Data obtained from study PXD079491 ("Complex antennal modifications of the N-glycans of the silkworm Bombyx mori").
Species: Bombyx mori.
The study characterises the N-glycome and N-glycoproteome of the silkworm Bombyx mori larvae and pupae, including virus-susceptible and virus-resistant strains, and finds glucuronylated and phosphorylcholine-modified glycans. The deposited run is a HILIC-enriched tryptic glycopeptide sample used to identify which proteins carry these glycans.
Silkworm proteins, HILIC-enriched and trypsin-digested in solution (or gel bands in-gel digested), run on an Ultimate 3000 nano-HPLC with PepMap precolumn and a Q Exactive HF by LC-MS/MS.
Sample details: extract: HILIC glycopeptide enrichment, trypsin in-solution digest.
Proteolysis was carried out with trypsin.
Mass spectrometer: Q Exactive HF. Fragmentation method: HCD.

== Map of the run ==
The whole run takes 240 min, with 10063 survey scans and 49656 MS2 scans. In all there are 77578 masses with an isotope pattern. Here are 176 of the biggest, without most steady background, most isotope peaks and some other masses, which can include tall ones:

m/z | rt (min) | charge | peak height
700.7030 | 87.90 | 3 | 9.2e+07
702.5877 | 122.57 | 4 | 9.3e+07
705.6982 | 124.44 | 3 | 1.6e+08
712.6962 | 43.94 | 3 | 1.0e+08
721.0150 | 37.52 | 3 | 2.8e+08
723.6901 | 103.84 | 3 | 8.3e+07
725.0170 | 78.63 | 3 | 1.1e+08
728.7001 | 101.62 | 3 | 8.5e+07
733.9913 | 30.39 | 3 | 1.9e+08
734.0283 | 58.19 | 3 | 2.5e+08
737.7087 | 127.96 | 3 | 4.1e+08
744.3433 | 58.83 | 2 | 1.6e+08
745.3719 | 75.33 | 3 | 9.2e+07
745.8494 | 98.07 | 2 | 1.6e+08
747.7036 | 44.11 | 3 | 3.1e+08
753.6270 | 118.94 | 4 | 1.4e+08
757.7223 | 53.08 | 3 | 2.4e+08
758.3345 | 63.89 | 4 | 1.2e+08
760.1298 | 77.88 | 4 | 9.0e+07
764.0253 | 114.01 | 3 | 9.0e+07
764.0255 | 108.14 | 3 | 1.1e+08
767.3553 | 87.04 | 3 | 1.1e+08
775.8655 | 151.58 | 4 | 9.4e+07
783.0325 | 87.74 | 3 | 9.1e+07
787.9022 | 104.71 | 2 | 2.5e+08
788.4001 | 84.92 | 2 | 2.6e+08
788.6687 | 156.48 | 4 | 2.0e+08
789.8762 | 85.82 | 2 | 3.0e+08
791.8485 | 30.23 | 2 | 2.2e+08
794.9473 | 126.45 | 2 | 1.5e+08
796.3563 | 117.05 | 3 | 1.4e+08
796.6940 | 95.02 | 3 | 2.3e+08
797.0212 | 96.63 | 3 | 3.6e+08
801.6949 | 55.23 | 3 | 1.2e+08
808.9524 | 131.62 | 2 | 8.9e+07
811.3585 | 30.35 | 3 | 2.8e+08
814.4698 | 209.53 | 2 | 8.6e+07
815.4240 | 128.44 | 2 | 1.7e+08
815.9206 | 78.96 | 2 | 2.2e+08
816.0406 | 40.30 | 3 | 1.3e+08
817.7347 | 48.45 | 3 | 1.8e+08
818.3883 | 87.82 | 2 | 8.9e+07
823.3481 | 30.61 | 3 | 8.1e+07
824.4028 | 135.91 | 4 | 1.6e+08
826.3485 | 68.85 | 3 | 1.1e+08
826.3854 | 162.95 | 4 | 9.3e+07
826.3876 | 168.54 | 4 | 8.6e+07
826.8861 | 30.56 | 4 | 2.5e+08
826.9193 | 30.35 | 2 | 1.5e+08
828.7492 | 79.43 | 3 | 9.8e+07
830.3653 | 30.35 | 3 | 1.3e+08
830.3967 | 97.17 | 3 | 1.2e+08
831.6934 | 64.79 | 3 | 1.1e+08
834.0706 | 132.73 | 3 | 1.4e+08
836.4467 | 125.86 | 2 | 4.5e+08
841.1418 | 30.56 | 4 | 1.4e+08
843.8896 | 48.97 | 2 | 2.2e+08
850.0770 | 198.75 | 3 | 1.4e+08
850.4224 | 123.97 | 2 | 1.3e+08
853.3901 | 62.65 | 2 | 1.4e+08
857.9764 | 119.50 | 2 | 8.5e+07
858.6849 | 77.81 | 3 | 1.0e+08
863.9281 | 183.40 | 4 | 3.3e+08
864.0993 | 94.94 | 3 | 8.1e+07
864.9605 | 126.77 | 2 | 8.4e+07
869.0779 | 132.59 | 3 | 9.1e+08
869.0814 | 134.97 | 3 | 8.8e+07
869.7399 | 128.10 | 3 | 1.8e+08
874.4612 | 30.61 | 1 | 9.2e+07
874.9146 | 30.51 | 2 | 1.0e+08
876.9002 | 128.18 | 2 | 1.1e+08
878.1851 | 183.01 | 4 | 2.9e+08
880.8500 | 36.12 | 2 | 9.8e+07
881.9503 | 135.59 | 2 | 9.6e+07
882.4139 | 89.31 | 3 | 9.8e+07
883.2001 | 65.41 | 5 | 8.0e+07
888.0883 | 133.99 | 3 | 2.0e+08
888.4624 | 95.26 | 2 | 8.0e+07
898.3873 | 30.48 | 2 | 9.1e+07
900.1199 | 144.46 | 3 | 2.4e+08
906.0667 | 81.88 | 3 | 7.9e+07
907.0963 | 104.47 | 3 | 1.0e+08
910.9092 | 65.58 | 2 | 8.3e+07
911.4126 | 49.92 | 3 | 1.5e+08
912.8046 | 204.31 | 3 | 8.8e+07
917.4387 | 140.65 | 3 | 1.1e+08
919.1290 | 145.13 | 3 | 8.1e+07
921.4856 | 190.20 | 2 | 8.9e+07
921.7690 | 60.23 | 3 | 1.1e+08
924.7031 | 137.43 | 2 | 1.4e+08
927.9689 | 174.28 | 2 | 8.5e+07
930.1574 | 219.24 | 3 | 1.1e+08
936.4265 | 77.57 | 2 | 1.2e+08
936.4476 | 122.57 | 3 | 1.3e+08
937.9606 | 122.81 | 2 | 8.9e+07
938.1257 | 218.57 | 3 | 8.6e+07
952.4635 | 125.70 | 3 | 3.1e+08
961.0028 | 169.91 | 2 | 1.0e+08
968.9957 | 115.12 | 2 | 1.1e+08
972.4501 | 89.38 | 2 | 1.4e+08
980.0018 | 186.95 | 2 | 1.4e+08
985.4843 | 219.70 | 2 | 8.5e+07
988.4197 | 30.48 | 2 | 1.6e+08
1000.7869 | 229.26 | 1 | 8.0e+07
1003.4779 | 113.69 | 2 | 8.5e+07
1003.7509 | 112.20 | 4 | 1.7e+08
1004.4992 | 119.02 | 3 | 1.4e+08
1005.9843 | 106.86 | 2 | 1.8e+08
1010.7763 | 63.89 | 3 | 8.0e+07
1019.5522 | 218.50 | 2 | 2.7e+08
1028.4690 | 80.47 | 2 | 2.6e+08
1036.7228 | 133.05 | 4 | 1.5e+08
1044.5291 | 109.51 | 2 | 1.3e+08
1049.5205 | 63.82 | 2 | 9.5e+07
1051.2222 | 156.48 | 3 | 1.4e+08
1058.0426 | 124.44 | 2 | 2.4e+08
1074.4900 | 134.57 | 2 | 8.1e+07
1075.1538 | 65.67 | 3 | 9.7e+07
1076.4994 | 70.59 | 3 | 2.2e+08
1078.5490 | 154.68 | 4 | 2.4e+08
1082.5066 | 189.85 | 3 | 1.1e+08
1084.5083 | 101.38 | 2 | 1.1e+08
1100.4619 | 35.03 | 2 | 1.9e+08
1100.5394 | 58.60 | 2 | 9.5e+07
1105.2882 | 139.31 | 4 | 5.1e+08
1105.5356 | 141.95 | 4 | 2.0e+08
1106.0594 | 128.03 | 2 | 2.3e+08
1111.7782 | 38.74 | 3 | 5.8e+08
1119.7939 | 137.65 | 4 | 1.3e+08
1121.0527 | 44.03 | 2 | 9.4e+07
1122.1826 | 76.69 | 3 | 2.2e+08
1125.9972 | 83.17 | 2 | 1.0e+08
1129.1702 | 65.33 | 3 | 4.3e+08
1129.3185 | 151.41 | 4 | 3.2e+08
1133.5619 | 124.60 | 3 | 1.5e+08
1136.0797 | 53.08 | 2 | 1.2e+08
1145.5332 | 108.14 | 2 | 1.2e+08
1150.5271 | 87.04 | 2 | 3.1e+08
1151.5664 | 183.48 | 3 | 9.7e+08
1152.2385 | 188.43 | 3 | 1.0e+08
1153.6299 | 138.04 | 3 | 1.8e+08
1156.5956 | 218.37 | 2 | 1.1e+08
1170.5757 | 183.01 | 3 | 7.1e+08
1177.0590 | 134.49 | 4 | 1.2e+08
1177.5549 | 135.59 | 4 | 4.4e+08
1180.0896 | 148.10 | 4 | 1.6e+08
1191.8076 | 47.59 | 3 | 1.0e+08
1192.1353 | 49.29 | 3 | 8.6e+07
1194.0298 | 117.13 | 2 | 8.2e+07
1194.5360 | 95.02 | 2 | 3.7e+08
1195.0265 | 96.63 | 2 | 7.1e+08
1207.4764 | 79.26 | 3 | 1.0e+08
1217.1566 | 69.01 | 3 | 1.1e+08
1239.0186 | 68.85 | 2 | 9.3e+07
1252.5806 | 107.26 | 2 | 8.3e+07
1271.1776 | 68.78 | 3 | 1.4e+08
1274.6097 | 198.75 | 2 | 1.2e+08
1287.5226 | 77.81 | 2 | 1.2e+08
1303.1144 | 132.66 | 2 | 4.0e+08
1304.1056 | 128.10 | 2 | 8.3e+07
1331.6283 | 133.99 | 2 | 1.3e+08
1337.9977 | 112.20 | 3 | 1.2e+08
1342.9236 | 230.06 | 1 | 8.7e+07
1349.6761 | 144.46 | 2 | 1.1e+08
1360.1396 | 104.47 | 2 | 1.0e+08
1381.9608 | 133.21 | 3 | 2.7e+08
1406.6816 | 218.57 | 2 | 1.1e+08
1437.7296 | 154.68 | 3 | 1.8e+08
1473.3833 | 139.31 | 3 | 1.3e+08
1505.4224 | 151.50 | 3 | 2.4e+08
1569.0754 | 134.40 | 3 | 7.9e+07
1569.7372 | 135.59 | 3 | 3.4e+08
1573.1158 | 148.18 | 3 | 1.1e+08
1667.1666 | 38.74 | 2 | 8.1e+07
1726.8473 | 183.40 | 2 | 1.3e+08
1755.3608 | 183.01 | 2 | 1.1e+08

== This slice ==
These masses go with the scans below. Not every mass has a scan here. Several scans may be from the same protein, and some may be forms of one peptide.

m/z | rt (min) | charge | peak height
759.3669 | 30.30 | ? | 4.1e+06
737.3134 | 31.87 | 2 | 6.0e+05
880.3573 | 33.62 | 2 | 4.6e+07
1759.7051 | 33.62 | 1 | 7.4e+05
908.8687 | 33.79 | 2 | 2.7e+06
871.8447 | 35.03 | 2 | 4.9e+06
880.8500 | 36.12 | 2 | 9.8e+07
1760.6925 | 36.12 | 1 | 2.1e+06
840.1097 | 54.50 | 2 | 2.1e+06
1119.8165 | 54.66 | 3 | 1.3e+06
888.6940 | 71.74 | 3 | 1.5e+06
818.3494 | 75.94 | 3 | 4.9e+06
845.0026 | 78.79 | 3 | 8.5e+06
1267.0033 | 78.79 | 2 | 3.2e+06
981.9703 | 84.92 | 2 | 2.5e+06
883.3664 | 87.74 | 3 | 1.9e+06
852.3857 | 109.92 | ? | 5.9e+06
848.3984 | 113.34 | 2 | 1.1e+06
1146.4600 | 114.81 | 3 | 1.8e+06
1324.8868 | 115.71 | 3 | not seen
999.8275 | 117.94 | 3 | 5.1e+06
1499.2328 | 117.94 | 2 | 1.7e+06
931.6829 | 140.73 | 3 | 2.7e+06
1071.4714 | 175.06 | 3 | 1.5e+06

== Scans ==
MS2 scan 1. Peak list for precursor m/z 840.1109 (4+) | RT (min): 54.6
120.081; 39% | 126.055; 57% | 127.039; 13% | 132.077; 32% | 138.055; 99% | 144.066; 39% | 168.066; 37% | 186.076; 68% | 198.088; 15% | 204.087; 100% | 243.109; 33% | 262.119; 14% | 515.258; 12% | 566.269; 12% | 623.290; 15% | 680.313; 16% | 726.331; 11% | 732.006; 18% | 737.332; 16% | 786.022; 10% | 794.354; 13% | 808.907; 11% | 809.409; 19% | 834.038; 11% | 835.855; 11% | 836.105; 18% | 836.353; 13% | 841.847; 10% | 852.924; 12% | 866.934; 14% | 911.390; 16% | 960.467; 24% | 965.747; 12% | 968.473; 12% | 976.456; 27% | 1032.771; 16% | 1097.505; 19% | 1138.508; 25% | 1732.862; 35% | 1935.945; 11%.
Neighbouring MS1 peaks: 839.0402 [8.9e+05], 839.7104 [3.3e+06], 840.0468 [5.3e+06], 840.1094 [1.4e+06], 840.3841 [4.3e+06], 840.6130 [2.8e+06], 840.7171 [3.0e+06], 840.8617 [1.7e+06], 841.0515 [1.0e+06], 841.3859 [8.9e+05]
Peaks accounted for: y5 (566.269), y6 (623.290), y7 (680.313), y8 (737.332), y9 (794.354), y31+++ (911.390), y32+++ (965.747), y34+++ (1032.771), b2 (262.119), b26+++ (836.353), p-NH3++++ (835.855), immonium F (120.081), p-NH3++++ M+1 (836.105)
Leading candidate: FNNSYGGGGGRPYNRN(+0.98)GDGYGSSGGGGGGGGGGNYR (55%) / FNN(+0.98)SYGGGGGRPYNRNGDGYGSSGGGGGGGGGGNYR (10%) / FNNSYGGGGGRPYN(+0.98)RNGDGYGSSGGGGGGGGGGNYR (10%) / FNNSYGGGGGRPYNRNGDGYGSSGGGGGGGGGGNYR picked at isotope +1 (5%)

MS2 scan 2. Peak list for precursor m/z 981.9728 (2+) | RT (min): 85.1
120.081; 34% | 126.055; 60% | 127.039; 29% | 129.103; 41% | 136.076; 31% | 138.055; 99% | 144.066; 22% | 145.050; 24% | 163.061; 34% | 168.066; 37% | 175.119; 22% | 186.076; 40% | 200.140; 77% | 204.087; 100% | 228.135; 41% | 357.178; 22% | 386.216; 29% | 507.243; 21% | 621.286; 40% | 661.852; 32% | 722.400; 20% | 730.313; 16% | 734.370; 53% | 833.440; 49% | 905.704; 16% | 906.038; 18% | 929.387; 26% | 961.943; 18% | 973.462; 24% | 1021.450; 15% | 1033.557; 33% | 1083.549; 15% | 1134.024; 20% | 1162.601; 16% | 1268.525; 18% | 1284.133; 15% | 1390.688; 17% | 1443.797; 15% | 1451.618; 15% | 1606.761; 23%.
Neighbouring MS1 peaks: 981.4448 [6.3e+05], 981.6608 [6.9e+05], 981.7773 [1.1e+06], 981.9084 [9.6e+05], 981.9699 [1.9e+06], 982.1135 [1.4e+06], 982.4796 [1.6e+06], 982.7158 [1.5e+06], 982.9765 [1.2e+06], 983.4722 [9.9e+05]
Peaks accounted for: y5 (507.243), y6 (621.286), y7 (734.370), y8 (833.440), y10 (1033.557), y11 (1162.601), y13 (1390.688), y15 (1606.761), b2 (228.135), b3 (357.178), y1-H2O (129.103), a2 (200.140), p-NH3++ (973.462)
Leading candidate: NIESENNESIVLNSSGEK (99%)

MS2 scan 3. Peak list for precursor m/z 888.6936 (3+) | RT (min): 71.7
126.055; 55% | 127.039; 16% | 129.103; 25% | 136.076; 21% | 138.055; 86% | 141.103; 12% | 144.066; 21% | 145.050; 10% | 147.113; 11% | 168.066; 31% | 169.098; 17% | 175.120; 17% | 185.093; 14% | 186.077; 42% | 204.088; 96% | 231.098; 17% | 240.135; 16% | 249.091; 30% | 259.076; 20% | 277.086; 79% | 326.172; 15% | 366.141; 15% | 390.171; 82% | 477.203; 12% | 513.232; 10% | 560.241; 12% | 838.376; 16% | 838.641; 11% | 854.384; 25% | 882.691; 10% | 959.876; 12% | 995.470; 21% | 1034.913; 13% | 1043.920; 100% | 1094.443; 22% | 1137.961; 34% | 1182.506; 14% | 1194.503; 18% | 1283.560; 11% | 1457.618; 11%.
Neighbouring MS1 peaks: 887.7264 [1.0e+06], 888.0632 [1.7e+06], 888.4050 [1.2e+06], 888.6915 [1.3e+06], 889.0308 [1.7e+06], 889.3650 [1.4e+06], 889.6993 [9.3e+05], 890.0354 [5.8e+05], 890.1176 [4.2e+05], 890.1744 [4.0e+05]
Peaks accounted for: y4 (513.232), y7 (838.376), y10 (1182.506), y11 (1283.560), y13 (1457.618), y17++ (959.876), y19++ (1043.920), y20++ (1094.443), y21++ (1137.961), y22++ (1194.503), b2 (277.086), b3 (390.171), b4 (477.203), y19-H2O++ (1034.913), b2-H2O (259.076), b3-CH4SO (326.172), b5-H2O (560.241), a2 (249.091), p-H2O+++ (882.691), int(PA-CO) (141.103), int(PA) (169.098), int(PAA) (240.135)
Leading candidate: M(+15.99)ELSTPAAC(+57.02)DDSSTSQEHTSHDEL (90%)

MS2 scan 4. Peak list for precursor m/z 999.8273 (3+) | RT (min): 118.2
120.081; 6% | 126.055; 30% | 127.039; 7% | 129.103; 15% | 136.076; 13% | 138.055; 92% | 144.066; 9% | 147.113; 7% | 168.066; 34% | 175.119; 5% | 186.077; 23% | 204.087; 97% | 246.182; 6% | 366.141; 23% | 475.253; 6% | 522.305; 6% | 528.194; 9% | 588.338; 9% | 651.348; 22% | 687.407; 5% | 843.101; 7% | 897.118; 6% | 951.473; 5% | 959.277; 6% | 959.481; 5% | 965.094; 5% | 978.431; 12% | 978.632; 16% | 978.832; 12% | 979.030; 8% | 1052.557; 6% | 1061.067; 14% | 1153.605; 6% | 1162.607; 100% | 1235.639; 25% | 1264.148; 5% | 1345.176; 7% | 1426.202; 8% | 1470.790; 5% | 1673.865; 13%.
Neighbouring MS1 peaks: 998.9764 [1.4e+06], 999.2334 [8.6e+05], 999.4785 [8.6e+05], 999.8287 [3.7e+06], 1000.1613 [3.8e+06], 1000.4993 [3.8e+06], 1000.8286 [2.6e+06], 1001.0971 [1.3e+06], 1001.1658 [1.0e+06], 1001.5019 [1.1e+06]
Peaks accounted for: y1 (147.113), y2 (246.182), y4 (475.253), y5 (588.338), y6 (687.407), y14 (1470.790), b5 (522.305), b6 (651.348), y1-H2O (129.103), oxonium HexNAc fragment (138.055), oxonium HexNAc fragment (144.066), oxonium HexNAc-2H2O (168.066), oxonium HexNAc-H2O (186.077), oxonium HexNAc (204.087), oxonium HexHexNAc (366.141), oxonium Hex2HexNAc (528.194), Y2+++ (843.101), Y3+++ (897.118), Y0++ (1061.067), Y1++ (1162.607), Y1+Fuc++ (1235.639), Y2++ (1264.148), Y3++ (1345.176), Y4++ (1426.202)
Leading candidate: ISIAHEPNATSAELVINDVK, glycosylated (about 876 Da of glycan, composition uncertain) (90%)

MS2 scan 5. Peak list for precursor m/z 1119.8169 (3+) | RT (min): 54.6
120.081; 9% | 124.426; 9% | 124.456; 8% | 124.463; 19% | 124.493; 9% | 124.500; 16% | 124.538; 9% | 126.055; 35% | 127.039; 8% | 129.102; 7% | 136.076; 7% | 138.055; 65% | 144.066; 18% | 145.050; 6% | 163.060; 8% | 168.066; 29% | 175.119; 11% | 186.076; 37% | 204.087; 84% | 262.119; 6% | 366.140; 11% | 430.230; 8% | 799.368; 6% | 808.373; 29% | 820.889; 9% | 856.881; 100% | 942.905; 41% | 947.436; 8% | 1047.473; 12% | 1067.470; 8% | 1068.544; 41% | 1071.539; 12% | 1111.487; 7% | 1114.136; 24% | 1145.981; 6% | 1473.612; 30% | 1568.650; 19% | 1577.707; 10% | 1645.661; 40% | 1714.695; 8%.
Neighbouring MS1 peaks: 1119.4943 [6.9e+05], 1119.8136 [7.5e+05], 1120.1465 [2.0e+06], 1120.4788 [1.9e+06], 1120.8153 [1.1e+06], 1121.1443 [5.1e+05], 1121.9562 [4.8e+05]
Peaks accounted for: y1 (175.119), y18 (1473.612), y20 (1645.661), y25++ (1145.981), b2 (262.119), b11 (1067.470), b15++ (799.368), b16++ (856.881), b18++ (942.905), p-NH3+++ (1114.136), immonium F (120.081), immonium Y (136.076)
Leading candidate: FNNSYGGGGGRPYNRN(+0.98)GDGYGSSGGGGGGGGGGNYR (60%)

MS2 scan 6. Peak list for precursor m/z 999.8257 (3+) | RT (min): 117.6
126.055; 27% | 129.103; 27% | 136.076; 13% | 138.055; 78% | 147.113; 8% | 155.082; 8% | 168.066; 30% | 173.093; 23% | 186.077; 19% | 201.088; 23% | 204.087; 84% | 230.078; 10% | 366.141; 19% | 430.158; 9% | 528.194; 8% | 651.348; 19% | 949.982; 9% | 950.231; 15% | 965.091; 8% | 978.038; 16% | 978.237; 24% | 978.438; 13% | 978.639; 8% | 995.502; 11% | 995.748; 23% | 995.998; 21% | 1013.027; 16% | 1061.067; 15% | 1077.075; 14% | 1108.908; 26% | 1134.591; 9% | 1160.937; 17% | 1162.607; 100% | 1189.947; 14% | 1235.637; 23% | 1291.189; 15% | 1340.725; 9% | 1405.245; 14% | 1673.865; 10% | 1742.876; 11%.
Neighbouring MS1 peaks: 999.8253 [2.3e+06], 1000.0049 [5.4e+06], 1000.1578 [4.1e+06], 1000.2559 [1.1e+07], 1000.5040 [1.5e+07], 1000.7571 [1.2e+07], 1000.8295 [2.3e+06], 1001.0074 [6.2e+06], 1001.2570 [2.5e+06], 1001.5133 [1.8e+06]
Peaks accounted for: -
Leading candidate: not identified

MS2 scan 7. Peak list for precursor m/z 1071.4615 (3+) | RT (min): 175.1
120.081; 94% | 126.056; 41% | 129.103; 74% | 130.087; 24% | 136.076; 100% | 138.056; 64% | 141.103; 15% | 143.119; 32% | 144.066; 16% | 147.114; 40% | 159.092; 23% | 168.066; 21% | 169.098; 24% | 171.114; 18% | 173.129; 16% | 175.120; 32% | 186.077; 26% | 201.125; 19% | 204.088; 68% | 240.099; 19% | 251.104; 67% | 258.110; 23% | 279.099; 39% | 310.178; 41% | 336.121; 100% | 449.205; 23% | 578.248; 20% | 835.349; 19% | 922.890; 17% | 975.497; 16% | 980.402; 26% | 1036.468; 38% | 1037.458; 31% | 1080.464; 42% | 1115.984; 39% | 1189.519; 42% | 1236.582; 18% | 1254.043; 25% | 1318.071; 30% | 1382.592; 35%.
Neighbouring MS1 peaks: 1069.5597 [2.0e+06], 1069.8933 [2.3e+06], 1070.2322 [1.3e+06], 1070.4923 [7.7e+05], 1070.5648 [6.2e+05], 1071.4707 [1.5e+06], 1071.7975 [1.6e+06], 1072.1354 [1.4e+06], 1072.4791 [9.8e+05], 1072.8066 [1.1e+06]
Peaks accounted for: y1 (147.114), y2 (310.178), y9 (1236.582), y14++ (922.890), y15++ (980.402), y17++ (1080.464), y18++ (1115.984), y19++ (1189.519), y20++ (1254.043), y21++ (1318.071), y22++ (1382.592), b2 (279.099), b3 (336.121), b4 (449.205), b5 (578.248), b7 (835.349), y1-H2O (129.103), y1-NH3 (130.087), a2 (251.104), int(GL-CO) (143.119), int(GL) (171.114), int(SL-CO) (173.129), int(SL) (201.125), int(EQ-H2O) (240.099), int(EQ) (258.110), immonium F (120.081), immonium Y (136.076)
Leading candidate: DYGLEQEFASLDGDC(+57.02)FEYEDKEYVYK (99%)

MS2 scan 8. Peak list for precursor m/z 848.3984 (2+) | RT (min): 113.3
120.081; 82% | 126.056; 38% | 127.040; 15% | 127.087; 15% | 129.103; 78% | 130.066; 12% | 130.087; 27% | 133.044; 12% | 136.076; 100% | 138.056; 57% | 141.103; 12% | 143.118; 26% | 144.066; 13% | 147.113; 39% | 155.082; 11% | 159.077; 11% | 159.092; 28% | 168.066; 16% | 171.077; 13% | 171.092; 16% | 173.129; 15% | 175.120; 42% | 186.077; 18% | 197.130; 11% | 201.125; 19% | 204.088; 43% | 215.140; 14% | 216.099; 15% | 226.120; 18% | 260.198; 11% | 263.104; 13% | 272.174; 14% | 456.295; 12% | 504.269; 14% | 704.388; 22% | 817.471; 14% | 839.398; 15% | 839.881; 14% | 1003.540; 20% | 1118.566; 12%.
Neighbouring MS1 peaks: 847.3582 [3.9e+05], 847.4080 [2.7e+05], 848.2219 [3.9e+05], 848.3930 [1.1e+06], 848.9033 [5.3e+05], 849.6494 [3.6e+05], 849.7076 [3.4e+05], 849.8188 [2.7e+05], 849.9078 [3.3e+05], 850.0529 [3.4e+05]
Peaks accounted for: y1 (147.113), y2 (260.198), y4 (504.269), y6 (704.388), y7 (817.471), y9 (1003.540), y10 (1118.566), b2 (263.104), y1-H2O (129.103), y1-NH3 (130.087), p-NH3++ (839.881), immonium F (120.081)
Leading candidate: FDSNNDGELSIDEIK (99%)

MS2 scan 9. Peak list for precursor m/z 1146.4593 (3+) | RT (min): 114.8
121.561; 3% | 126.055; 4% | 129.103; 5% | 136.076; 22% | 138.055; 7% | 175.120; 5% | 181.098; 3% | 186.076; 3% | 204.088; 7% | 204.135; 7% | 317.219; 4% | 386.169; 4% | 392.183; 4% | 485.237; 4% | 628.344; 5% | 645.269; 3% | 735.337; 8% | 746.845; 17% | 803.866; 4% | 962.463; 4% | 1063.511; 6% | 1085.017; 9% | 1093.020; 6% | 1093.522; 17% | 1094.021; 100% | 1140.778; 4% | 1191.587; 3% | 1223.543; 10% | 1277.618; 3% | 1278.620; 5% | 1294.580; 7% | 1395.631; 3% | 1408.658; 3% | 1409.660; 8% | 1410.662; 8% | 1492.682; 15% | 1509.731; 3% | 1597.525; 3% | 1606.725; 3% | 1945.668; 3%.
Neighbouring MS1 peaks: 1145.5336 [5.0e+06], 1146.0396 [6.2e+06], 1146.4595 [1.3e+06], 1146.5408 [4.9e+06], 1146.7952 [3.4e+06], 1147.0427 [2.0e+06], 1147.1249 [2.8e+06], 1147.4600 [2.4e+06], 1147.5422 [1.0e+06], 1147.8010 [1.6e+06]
Peaks accounted for: y2 (204.135), y3 (317.219), y6 (735.337), y8 (962.463), y9 (1063.511), y10 (1223.543), y11 (1294.580), y12 (1395.631), y13 (1492.682), y13++ (746.845), y14 (1606.725), y14++ (803.866), b4 (386.169), b5 (485.237), b6 (645.269), b14 (1597.525), b17 (1945.668), y1-H2O (129.103), p-NH3+++ (1140.778), immonium Y (136.076)
Leading candidate: VNDGVC(+57.02)DC(+57.02)C(+57.02)DGTDEYANPTAC(+57.02)TNIC(+57.02)EELGK (90%)

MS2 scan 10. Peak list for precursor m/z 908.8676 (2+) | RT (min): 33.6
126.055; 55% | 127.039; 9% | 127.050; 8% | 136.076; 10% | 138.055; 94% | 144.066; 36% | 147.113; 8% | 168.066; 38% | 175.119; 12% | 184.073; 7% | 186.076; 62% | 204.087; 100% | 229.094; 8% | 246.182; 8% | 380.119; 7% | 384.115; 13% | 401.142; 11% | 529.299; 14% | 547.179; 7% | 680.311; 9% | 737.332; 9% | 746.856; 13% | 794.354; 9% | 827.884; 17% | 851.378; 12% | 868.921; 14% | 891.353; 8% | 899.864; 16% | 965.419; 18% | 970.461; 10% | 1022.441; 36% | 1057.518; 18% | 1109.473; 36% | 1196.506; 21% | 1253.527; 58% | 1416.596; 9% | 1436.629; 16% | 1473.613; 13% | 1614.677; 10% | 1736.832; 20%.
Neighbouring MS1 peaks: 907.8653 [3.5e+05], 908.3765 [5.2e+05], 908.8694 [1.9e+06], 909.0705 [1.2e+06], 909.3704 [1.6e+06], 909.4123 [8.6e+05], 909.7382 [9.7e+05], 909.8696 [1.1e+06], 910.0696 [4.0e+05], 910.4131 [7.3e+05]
Peaks accounted for: y1 (175.119), y7 (680.311), y8 (737.332), y9 (794.354), y10 (851.378), y12 (965.419), y13 (1022.441), y14 (1109.473), y15 (1196.506), y16 (1253.527), y17 (1416.596), y18 (1473.613), b2 (229.094), b4 (401.142), b4-NH3 (384.115), b5-NH3 (547.179), p-H2O++ (899.864), immonium Y (136.076)
Leading candidate: (+57.02)-NGDGYGSSGGGGGGGGGGNYR (35%)

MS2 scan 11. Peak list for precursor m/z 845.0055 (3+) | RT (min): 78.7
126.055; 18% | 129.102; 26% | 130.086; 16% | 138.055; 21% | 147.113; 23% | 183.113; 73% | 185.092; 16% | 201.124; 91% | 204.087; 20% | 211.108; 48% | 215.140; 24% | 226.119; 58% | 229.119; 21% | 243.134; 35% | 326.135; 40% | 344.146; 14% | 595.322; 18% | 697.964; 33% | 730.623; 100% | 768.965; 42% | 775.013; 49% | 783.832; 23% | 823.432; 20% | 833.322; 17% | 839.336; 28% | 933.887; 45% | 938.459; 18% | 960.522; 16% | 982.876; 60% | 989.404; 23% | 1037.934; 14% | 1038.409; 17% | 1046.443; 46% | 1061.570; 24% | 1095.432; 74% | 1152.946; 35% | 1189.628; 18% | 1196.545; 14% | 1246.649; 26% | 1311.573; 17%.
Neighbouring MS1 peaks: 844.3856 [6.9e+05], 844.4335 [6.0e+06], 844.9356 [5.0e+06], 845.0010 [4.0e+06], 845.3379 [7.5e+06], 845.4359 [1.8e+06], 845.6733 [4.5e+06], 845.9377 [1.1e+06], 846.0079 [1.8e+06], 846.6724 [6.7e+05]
Peaks accounted for: y1 (147.113), y4 (595.322), y6 (823.432), y7 (938.459), y9 (1196.545), y10 (1311.573), y16++ (982.876), y18++ (1095.432), y18+++ (730.623), y19++ (1152.946), y19+++ (768.965), b2 (229.119), b3 (344.146), y1-H2O (129.102), y1-NH3 (130.086), y13-H3PO4++ (783.832), y16-H3PO4++ (933.887), y18-H3PO4++ (1046.443), b2-H2O (211.108), b3-H2O (326.135), a2 (201.124), int(PQ) (226.119)
Leading candidate: EVDPQGNEGT(+79.97)DDEEDLDRYEK (95%)

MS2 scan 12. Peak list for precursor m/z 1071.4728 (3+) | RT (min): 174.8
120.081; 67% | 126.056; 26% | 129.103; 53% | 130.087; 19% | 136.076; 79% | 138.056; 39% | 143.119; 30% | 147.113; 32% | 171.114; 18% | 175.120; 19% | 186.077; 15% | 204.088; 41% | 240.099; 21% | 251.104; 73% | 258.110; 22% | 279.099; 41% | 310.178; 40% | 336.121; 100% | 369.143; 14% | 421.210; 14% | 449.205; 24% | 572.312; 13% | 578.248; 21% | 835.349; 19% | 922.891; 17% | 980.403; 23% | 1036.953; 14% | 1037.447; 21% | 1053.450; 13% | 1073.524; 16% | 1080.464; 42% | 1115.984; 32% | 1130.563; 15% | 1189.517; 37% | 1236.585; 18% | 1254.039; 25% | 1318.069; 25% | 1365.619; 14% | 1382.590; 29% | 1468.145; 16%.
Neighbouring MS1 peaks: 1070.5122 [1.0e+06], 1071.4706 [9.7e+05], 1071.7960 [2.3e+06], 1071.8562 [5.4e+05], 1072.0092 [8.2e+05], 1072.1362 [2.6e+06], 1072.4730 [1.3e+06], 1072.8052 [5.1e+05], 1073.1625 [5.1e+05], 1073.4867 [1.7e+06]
The same precursor as scan 7 and at about the same time. Recurring here: scan 7's y14++, y15++, y17++, y18++, y19++, y20++, y21++ and y22++.
Peaks accounted for: y1 (147.113), y2 (310.178), y4 (572.312), y8 (1073.524), y9 (1236.585), y10 (1365.619), y14++ (922.891), y15++ (980.403), y16++ (1036.953), y17++ (1080.464), y18++ (1115.984), y19++ (1189.517), y20++ (1254.039), y21++ (1318.069), y22++ (1382.590), b2 (279.099), b3 (336.121), b4 (449.205), b5 (578.248), b7 (835.349), b9 (1053.450), y1-H2O (129.103), y1-NH3 (130.087), a2 (251.104), a4 (421.210), int(GL-CO) (143.119), int(GL) (171.114), int(EQ-H2O) (240.099), int(EQ) (258.110), immonium F (120.081), immonium Y (136.076), y16++ M+1 (1037.447)
Leading candidate: DYGLEQEFASLDGDC(+57.02)FEYEDKEYVYK (99%)

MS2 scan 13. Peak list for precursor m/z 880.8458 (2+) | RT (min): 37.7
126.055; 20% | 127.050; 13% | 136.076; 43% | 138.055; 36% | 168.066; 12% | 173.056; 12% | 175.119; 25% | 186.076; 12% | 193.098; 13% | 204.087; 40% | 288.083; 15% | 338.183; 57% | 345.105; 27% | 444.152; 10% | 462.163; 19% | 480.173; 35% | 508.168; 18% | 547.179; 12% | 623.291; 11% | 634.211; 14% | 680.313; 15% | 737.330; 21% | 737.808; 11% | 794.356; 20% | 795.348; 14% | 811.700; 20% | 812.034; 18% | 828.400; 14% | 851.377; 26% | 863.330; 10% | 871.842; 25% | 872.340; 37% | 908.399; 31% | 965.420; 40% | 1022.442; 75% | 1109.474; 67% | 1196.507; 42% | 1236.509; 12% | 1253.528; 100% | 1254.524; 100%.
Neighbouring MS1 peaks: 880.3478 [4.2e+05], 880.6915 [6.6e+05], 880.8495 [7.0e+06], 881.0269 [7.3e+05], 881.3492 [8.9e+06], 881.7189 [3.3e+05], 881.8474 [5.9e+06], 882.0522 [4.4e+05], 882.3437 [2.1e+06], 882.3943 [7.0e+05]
Peaks accounted for: y1 (175.119), y2 (338.183), y6 (623.291), y7 (680.313), y8 (737.330), y9 (794.356), y10 (851.377), y11 (908.399), y12 (965.420), y13 (1022.442), y14 (1109.474), y15 (1196.507), y16 (1253.528), b2 (173.056), b3 (288.083), b4 (345.105), b5 (508.168), y16-NH3 (1236.509), b6-H2O (547.179), b7-H2O (634.211), a5 (480.173), p-H2O++ (871.842), p-NH3++ (872.340), immonium Y (136.076), y16 M+1 (1254.524)
Leading candidate: N(+0.98)GDGYGSSGGGGGGGGGGNYR (98%)

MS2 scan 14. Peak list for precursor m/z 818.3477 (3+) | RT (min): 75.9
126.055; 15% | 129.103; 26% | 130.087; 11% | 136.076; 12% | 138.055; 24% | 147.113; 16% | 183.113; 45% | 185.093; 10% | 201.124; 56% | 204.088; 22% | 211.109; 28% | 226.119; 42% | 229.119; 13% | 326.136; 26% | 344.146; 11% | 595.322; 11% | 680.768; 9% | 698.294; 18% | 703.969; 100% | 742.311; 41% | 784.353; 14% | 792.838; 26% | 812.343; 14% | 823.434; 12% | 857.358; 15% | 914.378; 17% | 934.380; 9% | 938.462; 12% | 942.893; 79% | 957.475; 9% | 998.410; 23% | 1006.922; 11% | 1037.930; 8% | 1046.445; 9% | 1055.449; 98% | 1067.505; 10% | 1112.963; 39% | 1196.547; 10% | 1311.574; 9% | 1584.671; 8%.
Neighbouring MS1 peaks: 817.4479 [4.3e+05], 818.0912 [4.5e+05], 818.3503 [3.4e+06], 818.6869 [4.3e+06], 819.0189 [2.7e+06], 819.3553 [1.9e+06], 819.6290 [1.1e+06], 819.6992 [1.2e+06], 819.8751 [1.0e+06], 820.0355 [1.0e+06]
Compared with scan 11, the neutral mass is about 79.97 Da lighter. Shared peaks include that scan's b2, b3, y1, y4, y6, y7, y9 and y10. Moved by the same mass, divided by the ion's charge: that scan's y16++ to 942.893, y18++ to 1055.449, y18+++ to 703.969, y19++ to 1112.963, y19+++ to 742.311.
Peaks accounted for: y1 (147.113), y4 (595.322), y6 (823.434), y7 (938.462), y8 (1067.505), y9 (1196.547), y10 (1311.574), y13 (1584.671), y13++ (792.838), y14++ (857.358), y15++ (914.378), y16++ (942.893), y17++ (1006.922), y18++ (1055.449), y18+++ (703.969), y19++ (1112.963), y19+++ (742.311), b2 (229.119), b3 (344.146), y1-H2O (129.103), y1-NH3 (130.087), y16-NH3++ (934.380), y17-NH3++ (998.410), y18-H2O++ (1046.445), b2-H2O (211.109), b3-H2O (326.136), a2 (201.124), p-H2O+++ (812.343), int(PQ) (226.119), immonium Y (136.076)
Leading candidate: EVDPQGNEGTDDEEDLDRYEK (99%)

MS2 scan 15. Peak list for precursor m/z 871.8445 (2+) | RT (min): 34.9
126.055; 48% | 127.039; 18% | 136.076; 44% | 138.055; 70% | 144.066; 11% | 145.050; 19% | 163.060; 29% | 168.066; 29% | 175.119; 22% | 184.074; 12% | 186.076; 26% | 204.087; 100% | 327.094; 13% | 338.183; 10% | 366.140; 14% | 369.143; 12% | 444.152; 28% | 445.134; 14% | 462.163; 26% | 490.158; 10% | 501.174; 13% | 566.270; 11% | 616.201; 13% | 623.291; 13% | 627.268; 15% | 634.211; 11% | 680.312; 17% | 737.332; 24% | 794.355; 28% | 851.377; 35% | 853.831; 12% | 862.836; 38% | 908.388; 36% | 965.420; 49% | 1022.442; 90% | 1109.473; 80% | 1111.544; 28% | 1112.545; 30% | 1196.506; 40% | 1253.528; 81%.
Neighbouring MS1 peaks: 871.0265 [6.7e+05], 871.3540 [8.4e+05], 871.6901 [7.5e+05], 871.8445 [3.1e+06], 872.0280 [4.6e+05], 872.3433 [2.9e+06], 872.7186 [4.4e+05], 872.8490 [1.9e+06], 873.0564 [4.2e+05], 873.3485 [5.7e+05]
Compared with scan 13, this peptide measures about 18.00 Da lighter. Shared peaks include that scan's y8, y9, y10, y12, y13, y14, y15 and y16. Moved by the same mass: that scan's b4 to 327.094, b5 to 490.158.
Peaks accounted for: y1 (175.119), y2 (338.183), y5 (566.270), y6 (623.291), y7 (680.312), y8 (737.332), y9 (794.355), y10 (851.377), y12 (965.420), y13 (1022.442), y14 (1109.473), y15 (1196.506), y16 (1253.528), y16++ (627.268), b4 (327.094), b5 (490.158), b7 (634.211), b7-H2O (616.201), a5 (462.163), p-H2O++ (862.836), immonium Y (136.076)
Leading candidate: N(-17.03)GDGYGSSGGGGGGGGGGNYR (70%)

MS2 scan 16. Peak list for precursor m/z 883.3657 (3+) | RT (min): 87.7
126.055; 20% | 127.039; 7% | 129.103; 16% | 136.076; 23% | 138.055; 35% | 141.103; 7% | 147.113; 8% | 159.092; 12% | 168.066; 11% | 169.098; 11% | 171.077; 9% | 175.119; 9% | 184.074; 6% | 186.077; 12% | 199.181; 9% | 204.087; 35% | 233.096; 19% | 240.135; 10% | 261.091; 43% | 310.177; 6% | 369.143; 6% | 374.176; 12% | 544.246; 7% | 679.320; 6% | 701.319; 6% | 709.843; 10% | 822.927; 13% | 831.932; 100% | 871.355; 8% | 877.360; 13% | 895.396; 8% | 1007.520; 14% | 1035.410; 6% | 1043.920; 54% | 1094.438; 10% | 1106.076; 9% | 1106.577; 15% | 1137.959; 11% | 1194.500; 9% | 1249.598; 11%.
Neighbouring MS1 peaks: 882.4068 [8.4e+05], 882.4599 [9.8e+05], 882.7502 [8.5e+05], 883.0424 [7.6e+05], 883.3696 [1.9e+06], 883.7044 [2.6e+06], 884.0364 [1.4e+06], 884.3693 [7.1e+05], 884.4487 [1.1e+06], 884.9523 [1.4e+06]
Against scan 3, this peptide measures about 15.98 Da lighter. The peaks in common include that scan's y19++, y20++, y21++ and y22++.
Peaks accounted for: y6 (701.319), y19++ (1043.920), y20++ (1094.438), y21++ (1137.959), y22++ (1194.500), b2 (261.091), b3 (374.176), y19-NH3++ (1035.410), b5-H2O (544.246), a2 (233.096), p-H2O+++ (877.360), int(PAA) (240.135)
Leading candidate: MELSTPAAC(+57.02)DDSSTSQEHTSHDEL (60%)

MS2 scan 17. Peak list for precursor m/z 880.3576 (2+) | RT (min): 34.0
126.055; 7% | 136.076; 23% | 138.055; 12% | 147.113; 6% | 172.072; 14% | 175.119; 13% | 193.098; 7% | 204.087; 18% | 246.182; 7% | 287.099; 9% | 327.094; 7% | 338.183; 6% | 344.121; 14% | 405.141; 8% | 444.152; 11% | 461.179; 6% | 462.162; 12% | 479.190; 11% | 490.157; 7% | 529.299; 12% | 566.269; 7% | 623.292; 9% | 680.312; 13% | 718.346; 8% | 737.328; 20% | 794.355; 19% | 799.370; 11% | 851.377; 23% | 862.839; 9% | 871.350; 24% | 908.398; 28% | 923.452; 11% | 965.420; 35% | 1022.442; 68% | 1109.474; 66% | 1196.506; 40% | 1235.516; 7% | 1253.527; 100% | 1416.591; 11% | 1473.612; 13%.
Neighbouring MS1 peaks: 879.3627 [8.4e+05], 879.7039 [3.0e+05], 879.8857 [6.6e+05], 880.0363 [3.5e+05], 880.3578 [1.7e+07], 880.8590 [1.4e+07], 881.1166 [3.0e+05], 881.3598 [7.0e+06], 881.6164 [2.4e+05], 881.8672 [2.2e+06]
Compared with scan 13, the neutral mass is about 0.98 Da lighter. Shared peaks include that scan's y9, y10, y11, y12, y13, y14, y15 and y16. Shifted by that mass: scan 13's b3 to 287.099, b4 to 344.121.
Peaks accounted for: y1 (175.119), y2 (338.183), y5 (566.269), y6 (623.292), y7 (680.312), y8 (737.328), y9 (794.355), y10 (851.377), y11 (908.398), y12 (965.420), y13 (1022.442), y14 (1109.474), y15 (1196.506), y16 (1253.527), y17 (1416.591), y18 (1473.612), b2 (172.072), b3 (287.099), b4 (344.121), y16-H2O (1235.516), b4-NH3 (327.094), b5-NH3 (490.157), p-H2O++ (871.350), immonium Y (136.076)
Leading candidate: NGDGYGSSGGGGGGGGGGNYR (99%)

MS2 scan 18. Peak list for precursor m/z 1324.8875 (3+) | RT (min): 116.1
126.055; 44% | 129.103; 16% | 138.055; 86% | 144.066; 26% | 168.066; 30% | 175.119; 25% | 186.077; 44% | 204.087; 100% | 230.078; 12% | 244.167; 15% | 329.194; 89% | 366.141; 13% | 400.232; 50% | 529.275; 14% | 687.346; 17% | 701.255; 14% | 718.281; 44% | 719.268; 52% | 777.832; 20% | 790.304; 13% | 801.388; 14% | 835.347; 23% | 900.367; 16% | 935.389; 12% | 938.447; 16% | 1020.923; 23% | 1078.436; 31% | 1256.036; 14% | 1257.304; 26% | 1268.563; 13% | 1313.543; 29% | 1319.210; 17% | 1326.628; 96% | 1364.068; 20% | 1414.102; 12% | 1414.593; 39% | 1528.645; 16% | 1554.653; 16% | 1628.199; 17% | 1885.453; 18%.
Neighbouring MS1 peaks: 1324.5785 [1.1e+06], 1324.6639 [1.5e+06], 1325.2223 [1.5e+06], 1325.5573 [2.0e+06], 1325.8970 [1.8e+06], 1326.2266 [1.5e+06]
Peaks accounted for: -
Leading candidate: not identified

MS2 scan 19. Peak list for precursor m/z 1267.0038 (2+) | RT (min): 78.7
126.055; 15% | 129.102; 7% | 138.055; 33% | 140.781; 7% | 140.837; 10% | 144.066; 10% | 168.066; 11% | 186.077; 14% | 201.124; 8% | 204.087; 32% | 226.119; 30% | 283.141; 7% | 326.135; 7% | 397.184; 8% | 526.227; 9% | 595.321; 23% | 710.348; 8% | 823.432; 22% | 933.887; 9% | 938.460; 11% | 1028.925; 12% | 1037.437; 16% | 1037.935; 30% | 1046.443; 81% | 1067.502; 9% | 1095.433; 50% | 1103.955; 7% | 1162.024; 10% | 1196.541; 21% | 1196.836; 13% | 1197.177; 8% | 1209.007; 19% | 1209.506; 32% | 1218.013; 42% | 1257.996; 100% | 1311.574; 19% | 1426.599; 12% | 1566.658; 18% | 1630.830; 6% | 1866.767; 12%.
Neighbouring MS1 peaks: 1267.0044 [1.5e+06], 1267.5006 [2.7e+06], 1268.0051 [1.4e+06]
Same neutral mass as scan 11, at another charge and at about the same time. The peaks in common include scan 11's y4, y6, y7, y9, y10 and y18++.
Peaks accounted for: y4 (595.321), y5 (710.348), y6 (823.432), y7 (938.460), y8 (1067.502), y9 (1196.541), y10 (1311.574), y11 (1426.599), y18++ (1095.433), y1-H2O (129.102), y13-H3PO4 (1566.658), y16-H3PO4 (1866.767), y16-H3PO4++ (933.887), y18-H3PO4++ (1046.443), y19-H3PO4++ (1103.955), b3-H2O (326.135), a2 (201.124), p-H3PO4++ (1218.013), p-H2O++ (1257.996), int(PQ) (226.119), int(PQG) (283.141), int(PQGN) (397.184), int(PQGNE) (526.227)
Leading candidate: EVDPQGNEGT(+79.97)DDEEDLDRYEK (95%)

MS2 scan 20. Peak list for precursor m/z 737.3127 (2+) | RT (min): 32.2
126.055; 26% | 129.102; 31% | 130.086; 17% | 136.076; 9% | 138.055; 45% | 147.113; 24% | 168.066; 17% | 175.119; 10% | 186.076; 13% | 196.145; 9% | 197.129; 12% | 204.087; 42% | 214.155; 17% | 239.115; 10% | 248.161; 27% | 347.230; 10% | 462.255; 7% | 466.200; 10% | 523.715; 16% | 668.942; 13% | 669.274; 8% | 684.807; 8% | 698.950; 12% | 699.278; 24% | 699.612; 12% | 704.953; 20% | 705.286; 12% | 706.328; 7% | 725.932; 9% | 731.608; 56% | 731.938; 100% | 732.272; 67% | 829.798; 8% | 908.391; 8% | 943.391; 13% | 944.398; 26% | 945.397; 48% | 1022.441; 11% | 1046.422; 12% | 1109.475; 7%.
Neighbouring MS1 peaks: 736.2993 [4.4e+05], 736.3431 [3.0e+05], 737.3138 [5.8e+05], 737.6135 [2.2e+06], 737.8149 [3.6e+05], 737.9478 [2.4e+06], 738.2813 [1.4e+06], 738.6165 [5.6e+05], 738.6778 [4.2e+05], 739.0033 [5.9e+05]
Relative to scan 17, this peptide measures about 286.09 Da lighter. Recurring here: scan 17's y1, y11, y13 and y14.
Peaks accounted for: y1 (175.119), y11 (908.391), y13 (1022.441), y14 (1109.475), immonium Y (136.076)
Leading candidate: GYGSSGGGGGGGGGGNYR (60%)

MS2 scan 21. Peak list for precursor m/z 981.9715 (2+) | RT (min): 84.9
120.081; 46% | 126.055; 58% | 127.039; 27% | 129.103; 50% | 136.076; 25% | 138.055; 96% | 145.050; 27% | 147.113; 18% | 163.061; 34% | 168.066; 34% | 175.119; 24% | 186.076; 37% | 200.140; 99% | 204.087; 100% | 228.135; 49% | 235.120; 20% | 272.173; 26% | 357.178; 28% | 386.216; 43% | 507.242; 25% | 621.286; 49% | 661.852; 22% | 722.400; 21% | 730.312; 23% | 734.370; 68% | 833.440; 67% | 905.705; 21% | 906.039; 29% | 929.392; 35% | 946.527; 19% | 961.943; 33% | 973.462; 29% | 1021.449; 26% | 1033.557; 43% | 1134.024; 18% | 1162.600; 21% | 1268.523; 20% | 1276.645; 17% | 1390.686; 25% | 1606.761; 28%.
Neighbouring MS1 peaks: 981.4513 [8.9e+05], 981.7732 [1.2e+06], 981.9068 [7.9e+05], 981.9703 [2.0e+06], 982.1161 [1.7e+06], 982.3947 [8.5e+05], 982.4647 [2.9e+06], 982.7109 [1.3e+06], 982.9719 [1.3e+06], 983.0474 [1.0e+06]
The same precursor as scan 2 and at about the same time. Recurring here: that scan's y5, y6, y7, y8, y10, y11, y13 and y15.
Peaks accounted for: y1 (147.113), y5 (507.242), y6 (621.286), y7 (734.370), y8 (833.440), y9 (946.527), y10 (1033.557), y11 (1162.600), y12 (1276.645), y13 (1390.686), y15 (1606.761), b2 (228.135), b3 (357.178), y1-H2O (129.103), a2 (200.140), p-NH3++ (973.462)
Leading candidate: NIESENNESIVLNSSGEK (99%)

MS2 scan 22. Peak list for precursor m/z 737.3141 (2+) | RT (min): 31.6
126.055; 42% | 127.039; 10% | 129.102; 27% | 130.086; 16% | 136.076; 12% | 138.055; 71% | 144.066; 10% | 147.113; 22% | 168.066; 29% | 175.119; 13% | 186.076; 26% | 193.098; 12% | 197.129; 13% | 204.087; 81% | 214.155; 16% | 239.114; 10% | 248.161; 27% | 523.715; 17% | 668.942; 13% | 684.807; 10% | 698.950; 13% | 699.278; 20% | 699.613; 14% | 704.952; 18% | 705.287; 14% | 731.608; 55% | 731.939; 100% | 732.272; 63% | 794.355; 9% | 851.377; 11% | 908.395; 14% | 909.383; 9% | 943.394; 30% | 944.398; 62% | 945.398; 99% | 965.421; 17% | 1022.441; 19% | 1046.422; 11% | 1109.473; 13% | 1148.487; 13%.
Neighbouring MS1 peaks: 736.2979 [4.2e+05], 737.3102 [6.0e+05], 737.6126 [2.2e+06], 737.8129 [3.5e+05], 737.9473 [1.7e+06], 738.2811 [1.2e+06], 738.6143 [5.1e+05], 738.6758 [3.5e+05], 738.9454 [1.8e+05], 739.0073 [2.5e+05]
Compared with scan 17, this peptide measures about 286.09 Da lighter. The peaks in common include scan 17's y1, y9, y10, y11, y12, y13 and y14.
Peaks accounted for: y1 (175.119), y9 (794.355), y10 (851.377), y11 (908.395), y12 (965.421), y13 (1022.441), y14 (1109.473), a2 (193.098), immonium Y (136.076)
Leading candidate: GYGSSGGGGGGGGGGNYR (90%)

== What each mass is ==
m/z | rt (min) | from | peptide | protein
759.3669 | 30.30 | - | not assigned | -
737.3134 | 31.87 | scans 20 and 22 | GYGSSGGGGGGGGGGNYR | RRM domain-containing protein (A0A8R2G9Y2)
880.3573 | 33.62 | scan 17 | NGDGYGSSGGGGGGGGGGNYR | RRM domain-containing protein (A0A8R2G9Y2)
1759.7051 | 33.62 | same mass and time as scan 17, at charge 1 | NGDGYGSSGGGGGGGGGGNYR | RRM domain-containing protein (A0A8R2G9Y2)
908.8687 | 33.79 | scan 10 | (+57.02)-NGDGYGSSGGGGGGGGGGNYR (only a guess) | RRM domain-containing protein (A0A8R2G9Y2), if the peptide is right
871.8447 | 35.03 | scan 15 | N(-17.03)GDGYGSSGGGGGGGGGGNYR (uncertain) | RRM domain-containing protein (A0A8R2G9Y2), if the peptide is right
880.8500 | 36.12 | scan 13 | N(+0.98)GDGYGSSGGGGGGGGGGNYR | RRM domain-containing protein (A0A8R2G9Y2)
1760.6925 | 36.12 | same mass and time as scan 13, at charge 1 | N(+0.98)GDGYGSSGGGGGGGGGGNYR | RRM domain-containing protein (A0A8R2G9Y2)
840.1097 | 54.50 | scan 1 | FNNSYGGGGGRPYNRN(+0.98)GDGYGSSGGGGGGGGGGNYR (modification uncertain) | RRM domain-containing protein (A0A8R2G9Y2)
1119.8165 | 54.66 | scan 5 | FNNSYGGGGGRPYNRN(+0.98)GDGYGSSGGGGGGGGGGNYR (uncertain) | RRM domain-containing protein (A0A8R2G9Y2), if the peptide is right
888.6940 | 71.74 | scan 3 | M(+15.99)ELSTPAAC(+57.02)DDSSTSQEHTSHDEL | Glucosidase 2 subunit beta (L8B6C5)
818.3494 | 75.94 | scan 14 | EVDPQGNEGTDDEEDLDRYEK | Zinc finger protein on ecdysone puffs (A0A8R2APL5)
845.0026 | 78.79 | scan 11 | EVDPQGNEGT(+79.97)DDEEDLDRYEK | Zinc finger protein on ecdysone puffs (A0A8R2APL5)
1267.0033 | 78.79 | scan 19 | EVDPQGNEGT(+79.97)DDEEDLDRYEK | Zinc finger protein on ecdysone puffs (A0A8R2APL5)
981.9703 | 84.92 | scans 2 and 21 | NIESENNESIVLNSSGEK | Zinc finger protein on ecdysone puffs (A0A8R2APL5)
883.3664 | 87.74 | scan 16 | MELSTPAAC(+57.02)DDSSTSQEHTSHDEL (uncertain) | Glucosidase 2 subunit beta (L8B6C5), if the peptide is right
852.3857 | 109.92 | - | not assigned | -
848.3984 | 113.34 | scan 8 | FDSNNDGELSIDEIK | Glucosidase 2 subunit beta (L8B6C5)
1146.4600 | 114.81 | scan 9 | VNDGVC(+57.02)DC(+57.02)C(+57.02)DGTDEYANPTAC(+57.02)TNIC(+57.02)EELGK | Glucosidase 2 subunit beta (L8B6C5)
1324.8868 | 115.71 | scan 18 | not assigned | -
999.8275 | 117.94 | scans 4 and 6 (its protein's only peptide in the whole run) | ISIAHEPNATSAELVINDVK, glycosylated (about 876 Da of glycan, composition uncertain) | Ig-like domain-containing protein (A0A8R2M8D5) (rests on one peptide)
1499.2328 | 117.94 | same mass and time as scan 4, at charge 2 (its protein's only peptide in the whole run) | ISIAHEPNATSAELVINDVK, glycosylated (about 876 Da of glycan, composition uncertain) | Ig-like domain-containing protein (A0A8R2M8D5) (rests on one peptide)
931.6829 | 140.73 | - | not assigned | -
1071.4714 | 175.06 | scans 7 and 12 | DYGLEQEFASLDGDC(+57.02)FEYEDKEYVYK | Glucosidase 2 subunit beta (L8B6C5)

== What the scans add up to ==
- Scans 1, 13, 17 and 22: 3 peptides of RRM domain-containing protein (733137, A0A8R2G9Y2). These scans cover residues 110-145 of its 153 residues. Scans 5, 10, 15 and 20 may belong here too.
- Scans 2, 11, 14, 19 and 21: 2 peptides of Zinc finger protein on ecdysone puffs (A0A8R2APL5). These scans cover residues 611-631 and 642-659 of its 668 residues.
- Scans 3, 7, 8, 9 and 12: 4 peptides of Glucosidase 2 subunit beta (101746261, L8B6C5). These scans cover residues 103-132, 235-249, 397-422 and 500-523 of its 523 residues. Scan 16 may belong here too.